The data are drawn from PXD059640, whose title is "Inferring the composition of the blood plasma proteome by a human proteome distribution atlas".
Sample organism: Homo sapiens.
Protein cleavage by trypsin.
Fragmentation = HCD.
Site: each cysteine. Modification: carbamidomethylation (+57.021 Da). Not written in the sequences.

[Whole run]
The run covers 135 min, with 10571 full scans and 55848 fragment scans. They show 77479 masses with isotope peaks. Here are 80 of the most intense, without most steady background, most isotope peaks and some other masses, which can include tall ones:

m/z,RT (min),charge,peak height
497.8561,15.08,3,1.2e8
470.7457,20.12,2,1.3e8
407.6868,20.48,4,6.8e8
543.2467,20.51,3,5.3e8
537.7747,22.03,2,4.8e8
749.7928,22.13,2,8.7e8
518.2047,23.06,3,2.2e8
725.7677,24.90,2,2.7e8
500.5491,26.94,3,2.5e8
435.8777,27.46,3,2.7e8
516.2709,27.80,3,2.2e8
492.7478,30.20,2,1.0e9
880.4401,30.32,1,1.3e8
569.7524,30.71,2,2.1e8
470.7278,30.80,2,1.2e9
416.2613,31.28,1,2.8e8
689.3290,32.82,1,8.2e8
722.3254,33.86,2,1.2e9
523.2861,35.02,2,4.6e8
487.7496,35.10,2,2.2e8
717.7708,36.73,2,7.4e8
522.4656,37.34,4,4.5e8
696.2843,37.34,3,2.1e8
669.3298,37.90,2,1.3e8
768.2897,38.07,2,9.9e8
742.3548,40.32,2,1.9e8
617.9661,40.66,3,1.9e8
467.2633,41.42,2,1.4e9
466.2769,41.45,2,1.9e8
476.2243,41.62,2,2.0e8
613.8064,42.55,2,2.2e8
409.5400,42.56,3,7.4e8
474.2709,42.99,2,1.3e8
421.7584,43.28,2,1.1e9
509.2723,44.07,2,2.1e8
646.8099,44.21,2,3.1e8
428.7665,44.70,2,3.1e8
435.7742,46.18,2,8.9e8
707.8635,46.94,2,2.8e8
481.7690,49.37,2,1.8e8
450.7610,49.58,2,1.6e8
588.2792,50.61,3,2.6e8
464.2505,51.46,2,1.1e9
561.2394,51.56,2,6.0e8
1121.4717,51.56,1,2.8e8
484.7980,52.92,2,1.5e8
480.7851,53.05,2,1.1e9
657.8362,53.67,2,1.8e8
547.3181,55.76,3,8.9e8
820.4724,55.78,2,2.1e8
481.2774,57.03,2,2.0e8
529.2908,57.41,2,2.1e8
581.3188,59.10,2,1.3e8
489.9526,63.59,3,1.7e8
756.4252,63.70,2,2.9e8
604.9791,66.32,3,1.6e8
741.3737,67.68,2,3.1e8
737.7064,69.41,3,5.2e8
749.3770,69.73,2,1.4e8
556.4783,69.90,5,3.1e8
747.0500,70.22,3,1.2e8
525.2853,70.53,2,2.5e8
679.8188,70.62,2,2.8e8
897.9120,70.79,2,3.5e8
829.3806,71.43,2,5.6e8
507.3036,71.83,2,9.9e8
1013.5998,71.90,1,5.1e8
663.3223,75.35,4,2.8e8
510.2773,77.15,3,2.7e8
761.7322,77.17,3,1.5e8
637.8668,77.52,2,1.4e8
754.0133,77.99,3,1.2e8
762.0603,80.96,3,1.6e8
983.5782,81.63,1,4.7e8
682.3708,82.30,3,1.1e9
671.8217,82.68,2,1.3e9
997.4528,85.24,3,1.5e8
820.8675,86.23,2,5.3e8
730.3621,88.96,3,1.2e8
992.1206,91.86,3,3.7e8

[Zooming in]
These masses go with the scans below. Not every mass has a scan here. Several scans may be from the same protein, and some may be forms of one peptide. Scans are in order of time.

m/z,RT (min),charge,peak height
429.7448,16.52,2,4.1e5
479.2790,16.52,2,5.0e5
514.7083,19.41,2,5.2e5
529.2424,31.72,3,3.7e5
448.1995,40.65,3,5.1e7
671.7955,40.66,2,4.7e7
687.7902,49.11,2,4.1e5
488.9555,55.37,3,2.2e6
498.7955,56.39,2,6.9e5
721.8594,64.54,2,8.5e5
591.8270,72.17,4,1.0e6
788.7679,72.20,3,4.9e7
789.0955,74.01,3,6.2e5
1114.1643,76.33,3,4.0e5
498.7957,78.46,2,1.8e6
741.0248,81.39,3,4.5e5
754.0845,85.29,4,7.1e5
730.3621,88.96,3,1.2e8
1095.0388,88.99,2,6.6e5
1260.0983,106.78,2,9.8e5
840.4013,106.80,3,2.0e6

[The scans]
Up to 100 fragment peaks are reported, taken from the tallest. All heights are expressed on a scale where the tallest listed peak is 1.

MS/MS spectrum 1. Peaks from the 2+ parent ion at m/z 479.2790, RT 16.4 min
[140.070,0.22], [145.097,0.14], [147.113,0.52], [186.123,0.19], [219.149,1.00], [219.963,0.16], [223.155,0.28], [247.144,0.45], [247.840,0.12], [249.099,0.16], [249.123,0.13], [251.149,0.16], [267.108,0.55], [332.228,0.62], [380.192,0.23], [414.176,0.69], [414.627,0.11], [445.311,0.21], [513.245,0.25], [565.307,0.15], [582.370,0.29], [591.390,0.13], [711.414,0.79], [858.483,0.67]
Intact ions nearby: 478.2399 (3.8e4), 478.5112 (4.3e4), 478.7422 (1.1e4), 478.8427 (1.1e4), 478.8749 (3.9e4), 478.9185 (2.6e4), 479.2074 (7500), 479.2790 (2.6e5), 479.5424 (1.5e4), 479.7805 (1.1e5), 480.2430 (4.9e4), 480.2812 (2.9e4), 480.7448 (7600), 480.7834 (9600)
First choice: VFEHIGKK [firm]
Source protein: Catalase (CAT, P04040)
Fragment ions: 147.113 y1 | 186.123 internal GK | 219.149 a2 | 223.155 internal HI-CO | 247.144 b2 | 249.099 internal EH-H2O | 251.149 internal HI | 267.108 internal EH | 332.228 y3 | 380.192 internal EHI | 414.176 internal FEH | 445.311 y4 | 513.245 b4 | 582.370 y5 | 711.414 y6 | 858.483 y7

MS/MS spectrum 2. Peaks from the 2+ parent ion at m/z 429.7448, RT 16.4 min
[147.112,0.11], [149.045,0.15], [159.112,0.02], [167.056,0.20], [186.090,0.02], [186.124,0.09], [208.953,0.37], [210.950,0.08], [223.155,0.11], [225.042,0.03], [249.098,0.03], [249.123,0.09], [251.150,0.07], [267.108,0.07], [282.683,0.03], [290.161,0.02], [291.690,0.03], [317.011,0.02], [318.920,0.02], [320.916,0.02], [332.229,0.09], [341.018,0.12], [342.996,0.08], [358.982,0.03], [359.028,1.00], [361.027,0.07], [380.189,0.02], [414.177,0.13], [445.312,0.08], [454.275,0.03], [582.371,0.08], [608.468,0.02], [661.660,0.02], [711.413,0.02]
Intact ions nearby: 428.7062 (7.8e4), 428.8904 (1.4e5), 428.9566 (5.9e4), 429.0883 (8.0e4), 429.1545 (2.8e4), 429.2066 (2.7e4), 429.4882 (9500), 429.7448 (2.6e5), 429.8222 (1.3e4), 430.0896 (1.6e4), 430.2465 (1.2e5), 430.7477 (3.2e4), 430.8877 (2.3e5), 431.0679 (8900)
Against scan 1, the neutral mass is about 99.07 Da lighter. The two peak together, so the shorter may have broken off the longer in the ion source. Shared peaks include that scan's y1, y3, y4, y5 and y6. Shifted by that mass: that scan's b4 to 414.177 (b3 here).
First choice: FEHIGKK [firm]
Source protein: Catalase (CAT, P04040)
Fragment ions: 147.112 y1 | 249.123 a2 | 291.690 y5^2+ | 332.229 y3 | 414.177 b3 | 445.312 y4 | 582.371 y5 | 711.413 y6

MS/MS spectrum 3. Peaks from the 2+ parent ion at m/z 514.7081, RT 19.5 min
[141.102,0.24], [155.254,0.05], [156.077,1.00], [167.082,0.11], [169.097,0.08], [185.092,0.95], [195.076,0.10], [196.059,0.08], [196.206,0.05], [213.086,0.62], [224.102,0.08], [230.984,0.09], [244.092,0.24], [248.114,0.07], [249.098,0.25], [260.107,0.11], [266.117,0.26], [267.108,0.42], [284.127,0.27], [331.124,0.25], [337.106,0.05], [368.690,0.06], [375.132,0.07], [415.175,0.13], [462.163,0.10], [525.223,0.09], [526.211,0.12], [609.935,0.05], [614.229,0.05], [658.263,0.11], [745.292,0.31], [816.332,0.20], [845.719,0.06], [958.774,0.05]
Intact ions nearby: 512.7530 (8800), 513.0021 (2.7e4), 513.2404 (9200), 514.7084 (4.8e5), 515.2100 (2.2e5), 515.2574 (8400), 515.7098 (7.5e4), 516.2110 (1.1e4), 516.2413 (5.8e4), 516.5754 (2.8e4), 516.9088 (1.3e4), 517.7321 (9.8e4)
First choice: DPASDQMQH [firm]
Source protein: Catalase (CAT, P04040)
Fragment ions: 141.102 internal PA-CO | 156.077 y1 | 169.097 internal PA | 185.092 a2 | 195.076 b2-H2O | 213.086 b2 | 244.092 internal DQ | 260.107 internal QM | 266.117 b3-H2O | 267.108 y2-NH3 | 284.127 b3 | 331.124 internal SDQ | 375.132 internal DQM | 415.175 y3 | 462.163 internal SDQM | 525.223 y4-H2O | 526.211 y4-NH3 | 658.263 y5 | 745.292 b7 | 816.332 y7

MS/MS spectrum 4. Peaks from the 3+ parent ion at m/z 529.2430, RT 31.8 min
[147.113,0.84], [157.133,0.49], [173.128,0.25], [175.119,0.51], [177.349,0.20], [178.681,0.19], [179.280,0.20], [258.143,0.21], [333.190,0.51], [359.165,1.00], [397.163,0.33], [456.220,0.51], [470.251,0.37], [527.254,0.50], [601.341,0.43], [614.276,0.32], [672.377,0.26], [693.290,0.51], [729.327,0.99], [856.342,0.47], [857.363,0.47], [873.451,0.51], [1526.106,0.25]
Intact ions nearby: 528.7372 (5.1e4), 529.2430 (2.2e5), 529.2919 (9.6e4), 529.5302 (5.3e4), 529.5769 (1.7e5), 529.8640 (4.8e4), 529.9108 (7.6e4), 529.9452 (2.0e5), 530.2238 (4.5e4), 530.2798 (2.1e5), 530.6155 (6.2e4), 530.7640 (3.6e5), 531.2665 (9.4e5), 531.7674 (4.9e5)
First choice: SRDPASDQMQHWK [firm]
Source protein: Catalase (CAT, P04040)
Fragment ions: 147.113 y1 | 333.190 y2 | 359.165 b3 | 397.163 internal MQH | 456.220 b4 | 470.251 y3 | 527.254 b5 | 614.276 y10^2+ | 729.327 b7 | 857.363 b8

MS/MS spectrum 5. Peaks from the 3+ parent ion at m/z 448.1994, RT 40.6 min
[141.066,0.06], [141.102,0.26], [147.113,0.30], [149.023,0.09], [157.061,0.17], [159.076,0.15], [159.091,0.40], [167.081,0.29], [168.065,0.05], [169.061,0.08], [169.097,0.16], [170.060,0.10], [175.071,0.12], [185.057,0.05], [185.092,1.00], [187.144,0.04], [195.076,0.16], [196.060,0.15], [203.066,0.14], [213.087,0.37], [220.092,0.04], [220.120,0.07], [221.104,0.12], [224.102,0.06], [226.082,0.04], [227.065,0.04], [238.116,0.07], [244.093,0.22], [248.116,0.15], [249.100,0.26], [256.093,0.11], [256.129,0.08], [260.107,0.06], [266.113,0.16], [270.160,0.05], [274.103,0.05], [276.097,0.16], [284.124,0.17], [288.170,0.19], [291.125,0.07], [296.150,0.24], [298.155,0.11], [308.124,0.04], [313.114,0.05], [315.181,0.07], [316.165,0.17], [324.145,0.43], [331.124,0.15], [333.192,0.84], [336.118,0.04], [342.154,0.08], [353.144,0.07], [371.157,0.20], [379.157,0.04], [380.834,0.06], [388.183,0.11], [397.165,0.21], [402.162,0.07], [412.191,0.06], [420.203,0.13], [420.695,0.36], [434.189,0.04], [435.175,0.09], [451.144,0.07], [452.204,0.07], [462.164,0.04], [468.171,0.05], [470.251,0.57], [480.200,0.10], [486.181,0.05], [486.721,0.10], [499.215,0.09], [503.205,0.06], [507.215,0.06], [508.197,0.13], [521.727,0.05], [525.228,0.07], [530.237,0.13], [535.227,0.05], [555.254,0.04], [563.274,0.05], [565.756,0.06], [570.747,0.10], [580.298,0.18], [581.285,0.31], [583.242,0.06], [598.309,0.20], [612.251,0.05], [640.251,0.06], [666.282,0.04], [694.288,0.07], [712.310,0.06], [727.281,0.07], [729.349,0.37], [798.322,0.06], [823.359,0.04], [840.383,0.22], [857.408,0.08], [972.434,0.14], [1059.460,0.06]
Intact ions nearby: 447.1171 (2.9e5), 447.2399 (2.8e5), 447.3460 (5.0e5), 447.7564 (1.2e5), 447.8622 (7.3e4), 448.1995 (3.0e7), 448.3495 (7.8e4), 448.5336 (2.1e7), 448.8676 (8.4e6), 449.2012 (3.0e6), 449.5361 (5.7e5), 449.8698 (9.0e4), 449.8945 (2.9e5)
Against scan 4, this peptide measures about 243.13 Da lighter. The peaks in common include that scan's y1, y2 and y3. Shifted by that mass: that scan's b4 to 213.087 (b2 here), b5 to 284.124 (b3 here).
First choice: DPASDQMQHWK [firm]
Source protein: Catalase (CAT, P04040)
Fragment ions: 141.066 internal AS-H2O | 141.102 internal PA-CO | 147.113 y1 | 159.076 internal AS | 159.091 Imm-W | 169.097 internal PA | 175.071 internal SD-CO | 185.057 internal SD-H2O | 185.092 a2 | 195.076 b2-H2O | 203.066 internal SD | 213.087 b2 | 244.093 internal DQ | 256.093 internal ASD-H2O | 256.129 a3 | 260.107 internal QM | 266.113 b3-H2O | 274.103 internal ASD | 284.124 b3 | 296.150 internal HW-CO | 313.114 internal SDQ-H2O | 315.181 y2-H2O | 316.165 y2-NH3 | 324.145 internal HW | 331.124 internal SDQ | 333.192 y2 | 353.144 b4-H2O | 371.157 b4 | 397.165 internal MQH | 402.162 internal ASDQ | 420.695 y6-NH3^2+ | 452.204 internal QHW | 462.164 internal SDQM | 468.171 b5-H2O | 470.251 y3 | 486.181 b5 | 486.721 y7^2+ | 499.215 internal PASDQ | 521.727 y8-NH3^2+ | 530.237 y8^2+ | 565.756 y9^2+ | 580.298 y4-H2O | 581.285 y4-NH3 | 583.242 internal MQHW | 598.309 y4 | 729.349 y5 | 840.383 y6-NH3 | 857.408 y6 | 972.434 y7 | 1059.460 y8

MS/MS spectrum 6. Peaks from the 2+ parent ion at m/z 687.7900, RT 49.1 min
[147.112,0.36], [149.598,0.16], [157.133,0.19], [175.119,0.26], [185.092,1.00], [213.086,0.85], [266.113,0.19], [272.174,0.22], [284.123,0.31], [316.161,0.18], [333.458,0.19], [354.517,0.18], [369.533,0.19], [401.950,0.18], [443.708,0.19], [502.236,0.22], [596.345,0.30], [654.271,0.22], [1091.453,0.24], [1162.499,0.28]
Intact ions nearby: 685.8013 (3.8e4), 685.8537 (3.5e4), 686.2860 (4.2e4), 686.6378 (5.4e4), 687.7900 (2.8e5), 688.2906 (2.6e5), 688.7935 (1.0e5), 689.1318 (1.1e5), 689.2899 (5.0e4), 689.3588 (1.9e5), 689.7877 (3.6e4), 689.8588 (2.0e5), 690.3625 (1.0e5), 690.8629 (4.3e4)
First choice: DPASDQMQHW[+31.9898]K [speculative]
Source protein: Catalase (CAT, P04040), if the peptide is right
Fragment ions: 147.112 y1 | 185.092 a2 | 213.086 b2 | 266.113 b3-H2O | 284.123 b3 | 502.236 y3 | 1091.453 y8 | 1162.499 y9

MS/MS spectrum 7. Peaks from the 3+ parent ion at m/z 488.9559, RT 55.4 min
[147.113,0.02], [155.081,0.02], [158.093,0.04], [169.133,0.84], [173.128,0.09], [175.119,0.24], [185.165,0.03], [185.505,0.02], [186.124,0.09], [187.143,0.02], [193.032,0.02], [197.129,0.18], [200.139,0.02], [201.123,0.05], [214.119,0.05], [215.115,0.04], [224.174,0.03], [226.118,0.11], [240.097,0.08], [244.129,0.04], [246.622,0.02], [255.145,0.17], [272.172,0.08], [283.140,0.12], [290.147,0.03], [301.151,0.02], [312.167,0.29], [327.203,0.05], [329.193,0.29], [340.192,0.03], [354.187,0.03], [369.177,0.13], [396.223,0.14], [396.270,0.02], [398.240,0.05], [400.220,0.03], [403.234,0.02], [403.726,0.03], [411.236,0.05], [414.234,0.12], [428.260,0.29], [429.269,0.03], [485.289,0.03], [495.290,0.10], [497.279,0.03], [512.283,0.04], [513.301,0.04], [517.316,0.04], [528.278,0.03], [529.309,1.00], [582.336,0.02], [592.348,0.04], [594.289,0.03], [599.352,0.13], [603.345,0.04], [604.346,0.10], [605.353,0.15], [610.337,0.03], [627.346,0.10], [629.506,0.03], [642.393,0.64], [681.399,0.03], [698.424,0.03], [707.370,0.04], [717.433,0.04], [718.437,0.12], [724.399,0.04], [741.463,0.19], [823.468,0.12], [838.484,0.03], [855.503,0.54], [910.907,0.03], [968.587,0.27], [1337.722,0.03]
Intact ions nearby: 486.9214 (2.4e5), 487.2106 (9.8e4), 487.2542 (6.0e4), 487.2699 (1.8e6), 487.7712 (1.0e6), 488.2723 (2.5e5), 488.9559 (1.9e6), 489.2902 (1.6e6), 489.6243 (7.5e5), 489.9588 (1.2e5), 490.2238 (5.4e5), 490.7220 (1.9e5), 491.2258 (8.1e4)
First choice: PVGDKLNVITVGPR [firm]
Source protein: Catalase (CAT, P04040)
Fragment ions: 155.081 internal GP | 158.093 y1-NH3 | 169.133 a2 | 173.128 internal TV-CO | 175.119 y1 | 186.124 internal NV-CO | 197.129 b2 | 201.123 internal TV | 214.119 internal NV | 244.129 internal DK | 255.145 y2-NH3 | 272.172 y2 | 301.151 internal GDK | 312.167 y3-NH3 | 327.203 internal LNV | 329.193 y3 | 354.187 b7-NH3^2+ | 369.177 b4 | 400.220 internal VGDK | 403.234 b8-H2O^2+ | 403.726 b8-NH3^2+ | 411.236 y4-NH3 | 414.234 internal GDKL | 428.260 y4 | 512.283 y5-NH3 | 529.309 y5 | 592.348 b6-H2O | 642.393 y6 | 707.370 b7-NH3 | 724.399 b7 | 741.463 y7 | 823.468 b8 | 838.484 y8-NH3 | 855.503 y8 | 968.587 y9

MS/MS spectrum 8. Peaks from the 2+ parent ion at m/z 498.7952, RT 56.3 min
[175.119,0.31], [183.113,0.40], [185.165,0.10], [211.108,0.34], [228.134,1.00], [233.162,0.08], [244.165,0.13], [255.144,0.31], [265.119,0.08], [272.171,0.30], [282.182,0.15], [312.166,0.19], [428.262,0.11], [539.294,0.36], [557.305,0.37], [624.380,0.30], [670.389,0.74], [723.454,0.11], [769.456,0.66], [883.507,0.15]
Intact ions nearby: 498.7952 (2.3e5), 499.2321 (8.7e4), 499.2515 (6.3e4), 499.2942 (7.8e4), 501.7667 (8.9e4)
Relative to scan 7, this peptide measures about 468.27 Da lighter. The peaks in common include scan 7's y1, y2 and y4.
First choice: LNVIT[+27.9949]VGPR [good]
Source protein: Catalase (CAT, P04040)
Fragment ions: 175.119 y1 | 211.108 b2-NH3 | 228.134 b2 | 255.144 y2-NH3 | 272.171 y2 | 312.166 y3-NH3 | 428.262 y4 | 539.294 y5-H2O | 557.305 y5 | 670.389 y6 | 769.456 y7 | 883.507 y8

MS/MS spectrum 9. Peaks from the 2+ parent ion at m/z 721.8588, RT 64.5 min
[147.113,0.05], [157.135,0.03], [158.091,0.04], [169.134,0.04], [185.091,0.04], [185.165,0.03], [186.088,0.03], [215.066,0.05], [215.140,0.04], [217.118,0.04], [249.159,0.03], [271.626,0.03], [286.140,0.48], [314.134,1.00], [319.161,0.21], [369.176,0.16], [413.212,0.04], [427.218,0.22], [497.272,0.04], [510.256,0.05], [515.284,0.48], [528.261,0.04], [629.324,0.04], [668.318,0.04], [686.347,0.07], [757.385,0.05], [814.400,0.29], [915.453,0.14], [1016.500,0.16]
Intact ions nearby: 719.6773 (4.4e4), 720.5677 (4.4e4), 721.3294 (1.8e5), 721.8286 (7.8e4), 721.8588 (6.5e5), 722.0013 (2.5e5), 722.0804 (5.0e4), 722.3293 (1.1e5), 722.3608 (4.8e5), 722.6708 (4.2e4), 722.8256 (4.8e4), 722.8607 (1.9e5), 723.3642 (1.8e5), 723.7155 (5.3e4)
First choice: [+27.9949]-ADVLTTGAGNPVGDK [good]
Source protein: Catalase (CAT, P04040)
Fragment ions: 147.113 y1 | 186.088 internal GAG | 215.066 b2 | 215.140 internal LT | 286.140 a3 | 314.134 b3 | 319.161 y3 | 369.176 internal PVGD | 427.218 b4 | 497.272 y5-H2O | 510.256 b5-H2O | 515.284 y5 | 528.261 b5 | 668.318 b7-H2O | 814.400 b9 | 915.453 y10 | 1016.500 y11

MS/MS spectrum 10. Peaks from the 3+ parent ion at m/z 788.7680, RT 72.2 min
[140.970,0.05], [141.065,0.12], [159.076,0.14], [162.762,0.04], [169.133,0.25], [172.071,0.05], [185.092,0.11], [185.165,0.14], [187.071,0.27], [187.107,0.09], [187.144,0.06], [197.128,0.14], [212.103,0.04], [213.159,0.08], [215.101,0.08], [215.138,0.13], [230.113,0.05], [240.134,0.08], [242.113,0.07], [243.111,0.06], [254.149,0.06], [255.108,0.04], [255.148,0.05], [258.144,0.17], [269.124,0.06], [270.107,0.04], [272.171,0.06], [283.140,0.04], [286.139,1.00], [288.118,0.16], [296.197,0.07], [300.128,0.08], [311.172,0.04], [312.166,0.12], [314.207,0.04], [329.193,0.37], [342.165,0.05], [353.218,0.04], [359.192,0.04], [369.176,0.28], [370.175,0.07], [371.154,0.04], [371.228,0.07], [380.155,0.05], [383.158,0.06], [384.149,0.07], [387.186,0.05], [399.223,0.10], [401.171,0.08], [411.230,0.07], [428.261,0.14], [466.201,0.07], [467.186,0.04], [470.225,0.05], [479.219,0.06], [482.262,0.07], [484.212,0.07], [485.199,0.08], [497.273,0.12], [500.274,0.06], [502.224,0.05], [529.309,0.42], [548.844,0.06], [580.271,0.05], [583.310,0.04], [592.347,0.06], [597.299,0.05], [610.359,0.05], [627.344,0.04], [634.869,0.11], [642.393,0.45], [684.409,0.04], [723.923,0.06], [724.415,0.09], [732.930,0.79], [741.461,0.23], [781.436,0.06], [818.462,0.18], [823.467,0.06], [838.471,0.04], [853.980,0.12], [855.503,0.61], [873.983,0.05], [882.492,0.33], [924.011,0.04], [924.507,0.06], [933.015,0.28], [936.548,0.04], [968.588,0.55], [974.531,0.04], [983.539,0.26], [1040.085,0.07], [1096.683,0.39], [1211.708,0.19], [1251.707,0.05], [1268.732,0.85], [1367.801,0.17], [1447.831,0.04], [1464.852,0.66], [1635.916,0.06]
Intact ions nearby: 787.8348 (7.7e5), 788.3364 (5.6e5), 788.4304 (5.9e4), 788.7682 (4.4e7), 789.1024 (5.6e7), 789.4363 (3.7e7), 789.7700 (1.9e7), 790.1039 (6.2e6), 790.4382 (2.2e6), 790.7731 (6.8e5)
Against scan 7, this peptide measures about 899.44 Da heavier. The peaks in common include that scan's y2, y3, y4, y5, y6, y7, y8 and y9.
First choice: ADVLTTGAGNPVGDKLNVITVGPR [firm]
Source protein: Catalase (CAT, P04040)
Fragment ions: 159.076 a2 | 169.133 internal PV-CO | 172.071 internal GN | 185.165 internal VL-CO | 187.071 b2 | 187.107 internal DV-CO | 187.144 internal LT-CO | 197.128 internal PV | 212.103 internal NP | 213.159 internal VL | 215.101 internal DV | 215.138 internal LT | 230.113 internal TGA | 254.149 internal PVG | 255.148 y2-NH3 | 258.144 a3 | 269.124 internal GNP | 272.171 y2 | 286.139 b3 | 296.197 internal VLT-H2O | 300.128 internal GAGN | 311.172 internal NPV | 312.166 y3-NH3 | 314.207 internal VLT | 329.193 y3 | 369.176 internal PVGD | 371.228 a4 | 399.223 b4 | 428.261 y4 | 482.262 b5-H2O | 497.273 internal PVGDK | 500.274 b5 | 529.309 y5 | 548.844 y10^2+ | 583.310 b6-H2O | 610.359 internal PVGDKL | 634.869 y12^2+ | 642.393 y6 | 684.409 y13^2+ | 723.923 y14-H2O^2+ | 724.415 y14-NH3^2+ | 732.930 y14^2+ | 741.461 y7 | 781.436 y15-NH3^2+ | 818.462 y16^2+ | 838.471 y8-NH3 | 853.980 y17^2+ | 855.503 y8 | 873.983 y18-NH3^2+ | 882.492 y18^2+ | 924.011 y19-H2O^2+ | 924.507 y19-NH3^2+ | 933.015 y19^2+ | 968.588 y9 | 974.531 y20-H2O^2+ | 983.539 y20^2+ | 1040.085 y21^2+ | 1096.683 y10 | 1211.708 y11 | 1251.707 y12-NH3 | 1268.732 y12 | 1367.801 y13 | 1447.831 y14-NH3 | 1464.852 y14 | 1635.916 y16

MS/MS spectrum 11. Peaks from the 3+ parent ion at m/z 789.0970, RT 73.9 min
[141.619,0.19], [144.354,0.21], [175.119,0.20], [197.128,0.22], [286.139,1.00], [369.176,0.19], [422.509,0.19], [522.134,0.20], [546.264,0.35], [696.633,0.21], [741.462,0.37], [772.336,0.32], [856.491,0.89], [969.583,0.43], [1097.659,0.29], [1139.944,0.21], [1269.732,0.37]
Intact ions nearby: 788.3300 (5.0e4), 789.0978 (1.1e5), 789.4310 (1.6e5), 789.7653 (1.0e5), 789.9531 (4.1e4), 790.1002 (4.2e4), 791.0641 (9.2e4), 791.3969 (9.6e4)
Relative to scan 10, the neutral mass is about 0.99 Da heavier. Shared peaks include that scan's b3 and y7. Moved by the same mass: that scan's y8 to 856.491, y9 to 969.583, y10 to 1097.659, y12 to 1269.732.
First choice: ADVLTTGAGNPVGDKLN[+0.9840]VITVGPR [good]
Source protein: Catalase (CAT, P04040)
Fragment ions: 175.119 y1 | 197.128 internal PV | 286.139 b3 | 369.176 internal PVGD | 741.462 y7 | 856.491 y8 | 969.583 y9 | 1097.659 y10 | 1269.732 y12

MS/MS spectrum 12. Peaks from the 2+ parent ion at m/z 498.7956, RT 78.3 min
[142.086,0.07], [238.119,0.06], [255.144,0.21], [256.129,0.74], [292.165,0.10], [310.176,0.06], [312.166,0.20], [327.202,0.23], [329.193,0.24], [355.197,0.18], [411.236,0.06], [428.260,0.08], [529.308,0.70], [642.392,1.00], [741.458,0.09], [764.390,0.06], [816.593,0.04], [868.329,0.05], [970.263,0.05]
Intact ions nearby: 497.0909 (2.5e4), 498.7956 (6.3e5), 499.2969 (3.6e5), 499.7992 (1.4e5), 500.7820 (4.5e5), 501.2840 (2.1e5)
Relative to scan 7, this peptide measures about 468.27 Da lighter. The peaks in common include scan 7's y3, y4, y5, y6 and y7. Moved by the same mass: scan 7's b7 to 256.129 (b2 here), b8 to 355.197 (b3 here).
First choice: [+27.9949]-LNVITVGPR [good]
Source protein: Catalase (CAT, P04040)
Fragment ions: 142.086 b1 | 238.119 b2-H2O | 255.144 y2-NH3 | 256.129 b2 | 312.166 y3-NH3 | 327.202 a3 | 329.193 y3 | 355.197 b3 | 411.236 y4-NH3 | 428.260 y4 | 529.308 y5 | 642.392 y6 | 741.458 y7

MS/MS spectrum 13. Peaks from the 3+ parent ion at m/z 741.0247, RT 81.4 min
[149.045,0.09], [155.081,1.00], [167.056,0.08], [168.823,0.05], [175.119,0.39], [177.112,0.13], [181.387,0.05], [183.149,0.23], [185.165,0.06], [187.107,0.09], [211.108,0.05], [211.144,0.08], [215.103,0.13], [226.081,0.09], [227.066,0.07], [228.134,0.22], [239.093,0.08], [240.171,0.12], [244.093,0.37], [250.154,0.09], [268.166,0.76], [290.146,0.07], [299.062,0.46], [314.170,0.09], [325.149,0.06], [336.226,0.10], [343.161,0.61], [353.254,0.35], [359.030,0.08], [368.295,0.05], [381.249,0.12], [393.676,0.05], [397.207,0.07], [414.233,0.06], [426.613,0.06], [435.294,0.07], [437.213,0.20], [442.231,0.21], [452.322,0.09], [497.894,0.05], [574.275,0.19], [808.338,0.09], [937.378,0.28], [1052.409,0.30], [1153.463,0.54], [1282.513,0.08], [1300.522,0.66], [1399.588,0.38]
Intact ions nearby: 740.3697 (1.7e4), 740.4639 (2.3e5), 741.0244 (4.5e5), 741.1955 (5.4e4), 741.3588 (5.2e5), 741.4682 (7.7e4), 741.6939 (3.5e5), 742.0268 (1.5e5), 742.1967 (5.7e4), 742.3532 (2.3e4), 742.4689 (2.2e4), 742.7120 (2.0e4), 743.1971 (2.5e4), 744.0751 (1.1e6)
First choice: GPLLVQDVVFTDEM[+31.9898]AHFDR [good]
Source protein: Catalase (CAT, P04040)
Fragment ions: 155.081 b2 | 175.119 y1 | 183.149 internal PL-CO | 187.107 internal DV-CO | 211.144 internal PL | 215.103 internal DV | 228.134 internal VQ | 240.171 a3 | 244.093 internal QD | 250.154 b3-H2O | 268.166 b3 | 290.146 y2 | 314.170 internal DVV | 343.161 internal VQD | 353.254 a4 | 381.249 b4 | 437.213 y3 | 442.231 internal VQDV | 574.275 y4 | 808.338 y6 | 937.378 y7 | 1052.409 y8 | 1153.463 y9 | 1282.513 y10-H2O | 1300.522 y10 | 1399.588 y11

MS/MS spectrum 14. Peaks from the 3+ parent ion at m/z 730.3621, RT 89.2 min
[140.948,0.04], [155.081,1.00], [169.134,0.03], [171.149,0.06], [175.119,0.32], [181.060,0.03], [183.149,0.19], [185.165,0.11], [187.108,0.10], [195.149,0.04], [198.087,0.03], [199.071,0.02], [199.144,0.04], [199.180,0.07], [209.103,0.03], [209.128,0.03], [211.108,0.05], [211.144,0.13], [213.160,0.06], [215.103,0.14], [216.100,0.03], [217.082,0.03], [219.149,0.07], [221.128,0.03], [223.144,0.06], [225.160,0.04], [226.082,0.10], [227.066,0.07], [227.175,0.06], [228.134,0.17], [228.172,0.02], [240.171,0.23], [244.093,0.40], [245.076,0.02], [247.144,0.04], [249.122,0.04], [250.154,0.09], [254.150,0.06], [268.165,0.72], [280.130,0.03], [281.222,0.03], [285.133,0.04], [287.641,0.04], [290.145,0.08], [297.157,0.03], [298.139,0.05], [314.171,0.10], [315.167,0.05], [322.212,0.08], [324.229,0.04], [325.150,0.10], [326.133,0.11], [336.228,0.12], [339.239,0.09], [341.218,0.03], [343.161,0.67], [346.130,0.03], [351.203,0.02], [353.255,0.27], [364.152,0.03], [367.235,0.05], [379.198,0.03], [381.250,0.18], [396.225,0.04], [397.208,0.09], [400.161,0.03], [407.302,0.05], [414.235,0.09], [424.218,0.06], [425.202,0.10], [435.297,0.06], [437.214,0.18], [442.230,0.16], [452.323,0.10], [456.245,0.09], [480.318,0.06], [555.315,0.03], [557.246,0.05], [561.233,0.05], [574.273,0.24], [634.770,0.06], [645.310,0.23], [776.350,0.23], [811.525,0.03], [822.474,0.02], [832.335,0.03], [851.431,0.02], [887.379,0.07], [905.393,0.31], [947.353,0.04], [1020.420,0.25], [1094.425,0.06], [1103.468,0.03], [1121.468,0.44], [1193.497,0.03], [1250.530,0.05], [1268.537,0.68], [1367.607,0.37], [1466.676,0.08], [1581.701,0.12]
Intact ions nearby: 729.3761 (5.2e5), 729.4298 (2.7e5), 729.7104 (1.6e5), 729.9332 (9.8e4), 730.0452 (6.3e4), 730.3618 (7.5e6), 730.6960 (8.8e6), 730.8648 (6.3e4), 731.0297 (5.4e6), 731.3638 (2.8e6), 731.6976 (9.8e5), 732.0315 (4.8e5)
Relative to scan 13, this peptide measures about 31.99 Da lighter. The peaks in common include that scan's b2, b3, b4, y1, y2, y3 and y4. Moved by the same mass: scan 13's y6 to 776.350, y7 to 905.393, y8 to 1020.420, y9 to 1121.468, y10 to 1268.537.
First choice: GPLLVQDVVFTDEMAHFDR [firm]
Source protein: Catalase (CAT, P04040)
Fragment ions: 155.081 b2 | 171.149 internal VV-CO | 175.119 y1 | 183.149 internal PL-CO | 185.165 internal LV-CO | 187.108 internal DV-CO | 199.071 internal TD-H2O | 199.144 internal VV | 199.180 internal LL-CO | 209.103 internal AH | 211.144 internal PL | 213.160 internal LV | 215.103 internal DV | 216.100 internal QD-CO | 217.082 internal TD | 219.149 internal VF-CO | 221.128 internal FT-CO | 227.066 internal DE-H2O | 227.175 internal LL | 228.134 internal VQ | 240.171 a3 | 244.093 internal QD | 245.076 internal DE | 247.144 internal VF | 249.122 internal FT | 250.154 b3-H2O | 268.165 b3 | 285.133 internal HF | 287.641 y4^2+ | 290.145 y2 | 314.171 internal DVV | 324.229 internal PLL | 341.218 internal LVQ | 343.161 internal VQD | 353.255 a4 | 364.152 internal FTD | 381.250 b4 | 400.161 internal HFD | 437.214 y3 | 442.230 internal VQDV | 452.323 a5 | 456.245 internal LVQD | 480.318 b5 | 557.246 y4-NH3 | 561.233 y9^2+ | 574.273 y4 | 634.770 y10^2+ | 645.310 y5 | 776.350 y6 | 822.474 b8 | 887.379 y7-H2O | 905.393 y7 | 1020.420 y8 | 1121.468 y9 | 1250.530 y10-H2O | 1268.537 y10 | 1367.607 y11 | 1466.676 y12 | 1581.701 y13

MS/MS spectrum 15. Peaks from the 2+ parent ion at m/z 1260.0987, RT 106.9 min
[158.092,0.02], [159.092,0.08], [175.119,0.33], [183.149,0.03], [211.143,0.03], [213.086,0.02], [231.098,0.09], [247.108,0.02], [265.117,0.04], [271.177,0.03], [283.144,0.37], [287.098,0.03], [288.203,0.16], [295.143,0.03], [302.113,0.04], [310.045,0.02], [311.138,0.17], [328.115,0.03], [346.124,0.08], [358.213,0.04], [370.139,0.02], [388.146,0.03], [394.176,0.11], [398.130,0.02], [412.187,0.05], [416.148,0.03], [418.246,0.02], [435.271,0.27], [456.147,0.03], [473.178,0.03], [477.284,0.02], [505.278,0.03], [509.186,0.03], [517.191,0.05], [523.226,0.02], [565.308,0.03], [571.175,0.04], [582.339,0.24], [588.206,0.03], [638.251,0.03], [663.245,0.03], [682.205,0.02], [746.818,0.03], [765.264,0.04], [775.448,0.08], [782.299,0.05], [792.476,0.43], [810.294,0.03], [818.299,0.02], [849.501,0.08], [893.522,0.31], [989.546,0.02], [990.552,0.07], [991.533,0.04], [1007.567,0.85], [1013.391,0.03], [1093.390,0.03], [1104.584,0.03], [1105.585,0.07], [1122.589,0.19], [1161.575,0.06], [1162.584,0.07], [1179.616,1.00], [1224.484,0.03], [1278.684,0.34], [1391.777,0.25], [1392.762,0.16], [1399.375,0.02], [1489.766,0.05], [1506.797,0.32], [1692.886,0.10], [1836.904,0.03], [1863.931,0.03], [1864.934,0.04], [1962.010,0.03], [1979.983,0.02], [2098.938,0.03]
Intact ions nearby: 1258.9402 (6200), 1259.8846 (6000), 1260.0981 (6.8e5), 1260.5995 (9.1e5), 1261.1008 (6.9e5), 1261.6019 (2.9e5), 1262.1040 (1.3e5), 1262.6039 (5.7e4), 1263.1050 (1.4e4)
First choice: FYTEDGNWDLVGN[+0.9840]NTPIFFIR [firm]
Source protein: Catalase (CAT, P04040)
Fragment ions: 158.092 y1-NH3 | 159.092 Imm-W | 175.119 y1 | 183.149 internal PI-CO | 211.143 internal PI | 213.086 internal TE-H2O | 231.098 internal TE | 247.108 internal YT-H2O | 265.117 internal YT | 271.177 y2-NH3 | 283.144 a2 | 287.098 internal DGN | 288.203 y2 | 295.143 internal FF | 302.113 internal WD | 311.138 b2 | 328.115 internal TED-H2O | 346.124 internal TED | 358.213 internal PIF | 388.146 internal GN[+0.9840]NT | 394.176 b3-H2O | 412.187 b3 | 418.246 y3-NH3 | 435.271 y3 | 473.178 internal DGNW | 505.278 internal PIFF | 509.186 internal YTED | 565.308 y4-NH3 | 582.339 y4 | 638.251 b5-H2O | 775.448 y6-NH3 | 792.476 y6 | 810.294 b7-NH3 | 893.522 y7 | 1007.567 y8 | 1013.391 b8 | 1104.584 y9-H2O | 1122.589 y9 | 1162.584 y10-NH3 | 1179.616 y10 | 1224.484 b10-NH3 | 1278.684 y11 | 1391.777 y12 | 1489.766 y13-NH3 | 1506.797 y13 | 1692.886 y14 | 1863.931 y16 | 1864.934 y16 isotope

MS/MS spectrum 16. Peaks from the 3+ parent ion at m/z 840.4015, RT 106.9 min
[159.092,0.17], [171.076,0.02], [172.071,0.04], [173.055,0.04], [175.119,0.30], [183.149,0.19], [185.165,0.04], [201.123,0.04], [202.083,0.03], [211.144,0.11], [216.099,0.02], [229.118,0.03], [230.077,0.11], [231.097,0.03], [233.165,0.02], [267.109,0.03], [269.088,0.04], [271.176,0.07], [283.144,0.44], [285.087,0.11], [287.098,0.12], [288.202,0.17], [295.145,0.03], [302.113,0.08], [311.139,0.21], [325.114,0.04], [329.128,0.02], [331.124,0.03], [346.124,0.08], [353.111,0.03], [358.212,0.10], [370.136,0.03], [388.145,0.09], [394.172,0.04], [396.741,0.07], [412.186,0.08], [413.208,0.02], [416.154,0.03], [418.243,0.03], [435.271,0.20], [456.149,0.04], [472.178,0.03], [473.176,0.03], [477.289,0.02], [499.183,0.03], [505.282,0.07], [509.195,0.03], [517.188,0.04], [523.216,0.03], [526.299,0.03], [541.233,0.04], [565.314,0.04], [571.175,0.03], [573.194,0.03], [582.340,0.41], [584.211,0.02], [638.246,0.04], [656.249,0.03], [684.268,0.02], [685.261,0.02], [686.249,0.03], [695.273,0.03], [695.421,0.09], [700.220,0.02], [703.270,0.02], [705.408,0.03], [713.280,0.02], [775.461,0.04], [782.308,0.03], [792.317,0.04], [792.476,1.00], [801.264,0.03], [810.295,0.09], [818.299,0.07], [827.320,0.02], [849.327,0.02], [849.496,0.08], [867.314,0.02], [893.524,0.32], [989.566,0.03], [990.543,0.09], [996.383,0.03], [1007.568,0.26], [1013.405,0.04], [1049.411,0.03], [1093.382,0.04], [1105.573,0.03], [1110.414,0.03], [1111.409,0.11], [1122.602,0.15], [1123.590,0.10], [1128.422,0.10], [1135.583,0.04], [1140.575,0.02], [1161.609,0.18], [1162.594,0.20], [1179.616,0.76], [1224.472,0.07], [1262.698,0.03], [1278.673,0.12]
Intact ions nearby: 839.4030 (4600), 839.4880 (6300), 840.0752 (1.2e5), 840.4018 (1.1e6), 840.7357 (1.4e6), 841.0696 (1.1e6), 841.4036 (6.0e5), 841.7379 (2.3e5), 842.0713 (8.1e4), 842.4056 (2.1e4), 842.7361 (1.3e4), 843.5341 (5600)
Same neutral mass as scan 15, at another charge and at about the same time. Recurring here: scan 15's y3, y4, y6, y7, y8, y9, y10 and y11.
First choice: FYTEDGNWDLVGN[+0.9840]NTPIFFIR [firm]
Source protein: Catalase (CAT, P04040)
Fragment ions: 159.092 Imm-W | 172.071 internal GN | 173.055 internal DG | 175.119 y1 | 183.149 internal PI-CO | 201.123 internal DL-CO | 202.083 internal N[+0.9840]N-CO | 211.144 internal PI | 216.099 internal NT | 229.118 internal DL | 230.077 internal N[+0.9840]N | 231.097 internal TE | 271.176 y2-NH3 | 283.144 a2 | 287.098 internal DGN | 288.202 y2 | 295.145 internal FF | 302.113 internal WD | 311.139 b2 | 331.124 internal N[+0.9840]NT | 346.124 internal TED | 358.212 internal PIF | 388.145 internal GN[+0.9840]NT | 394.172 b3-H2O | 396.741 y6^2+ | 412.186 b3 | 416.154 internal NWD | 418.243 y3-NH3 | 435.271 y3 | 473.176 internal DGNW | 505.282 internal PIFF | 523.216 b4-H2O | 541.233 b4 | 565.314 y4-NH3 | 582.340 y4 | 638.246 b5-H2O | 656.249 b5 | 695.273 b6-H2O | 695.421 y5 | 713.280 b6 | 792.476 y6 | 810.295 b7-NH3 | 827.320 b7 | 893.524 y7 | 989.566 y8-H2O | 990.543 y8-NH3 | 996.383 b8-NH3 | 1007.568 y8 | 1013.405 b8 | 1105.573 y9-NH3 | 1110.414 b9-H2O | 1111.409 b9-NH3 | 1122.602 y9 | 1128.422 b9 | 1161.609 y10-H2O | 1162.594 y10-NH3 | 1179.616 y10 | 1224.472 b10-NH3 | 1278.673 y11

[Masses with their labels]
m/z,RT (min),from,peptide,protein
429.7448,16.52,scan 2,FEHIGKK,CAT
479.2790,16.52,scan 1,VFEHIGKK,CAT
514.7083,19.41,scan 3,DPASDQMQH,CAT
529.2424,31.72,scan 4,SRDPASDQMQHWK,CAT
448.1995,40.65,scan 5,DPASDQMQHWK,CAT
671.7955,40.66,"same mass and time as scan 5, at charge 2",DPASDQMQHWK,CAT
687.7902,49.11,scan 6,DPASDQMQHW[+31.9898]K (only a guess),"CAT, if the peptide is right"
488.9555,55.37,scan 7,PVGDKLNVITVGPR,CAT
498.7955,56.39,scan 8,LNVIT[+27.9949]VGPR,CAT
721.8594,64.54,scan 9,[+27.9949]-ADVLTTGAGNPVGDK,CAT
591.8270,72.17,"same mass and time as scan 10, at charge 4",ADVLTTGAGNPVGDKLNVITVGPR,CAT
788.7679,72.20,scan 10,ADVLTTGAGNPVGDKLNVITVGPR,CAT
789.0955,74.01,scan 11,ADVLTTGAGNPVGDKLN[+0.9840]VITVGPR,CAT
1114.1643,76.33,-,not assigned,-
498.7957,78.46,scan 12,[+27.9949]-LNVITVGPR,CAT
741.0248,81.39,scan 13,GPLLVQDVVFTDEM[+31.9898]AHFDR,CAT
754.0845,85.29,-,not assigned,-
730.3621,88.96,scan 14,GPLLVQDVVFTDEMAHFDR,CAT
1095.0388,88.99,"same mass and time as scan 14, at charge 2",GPLLVQDVVFTDEMAHFDR,CAT
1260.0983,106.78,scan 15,FYTEDGNWDLVGN[+0.9840]NTPIFFIR,CAT
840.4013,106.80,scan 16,FYTEDGNWDLVGN[+0.9840]NTPIFFIR,CAT

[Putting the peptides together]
- Scans 1, 2, 3, 4, 5, 7, 8, 9, 10, 11, 12, 13, 14, 15 and 16: 11 peptides of Catalase (CAT, P04040). These scans cover residues 4-16, 24-66, 99-106 and 136-156 of its 527 residues. Scan 6 may belong here too.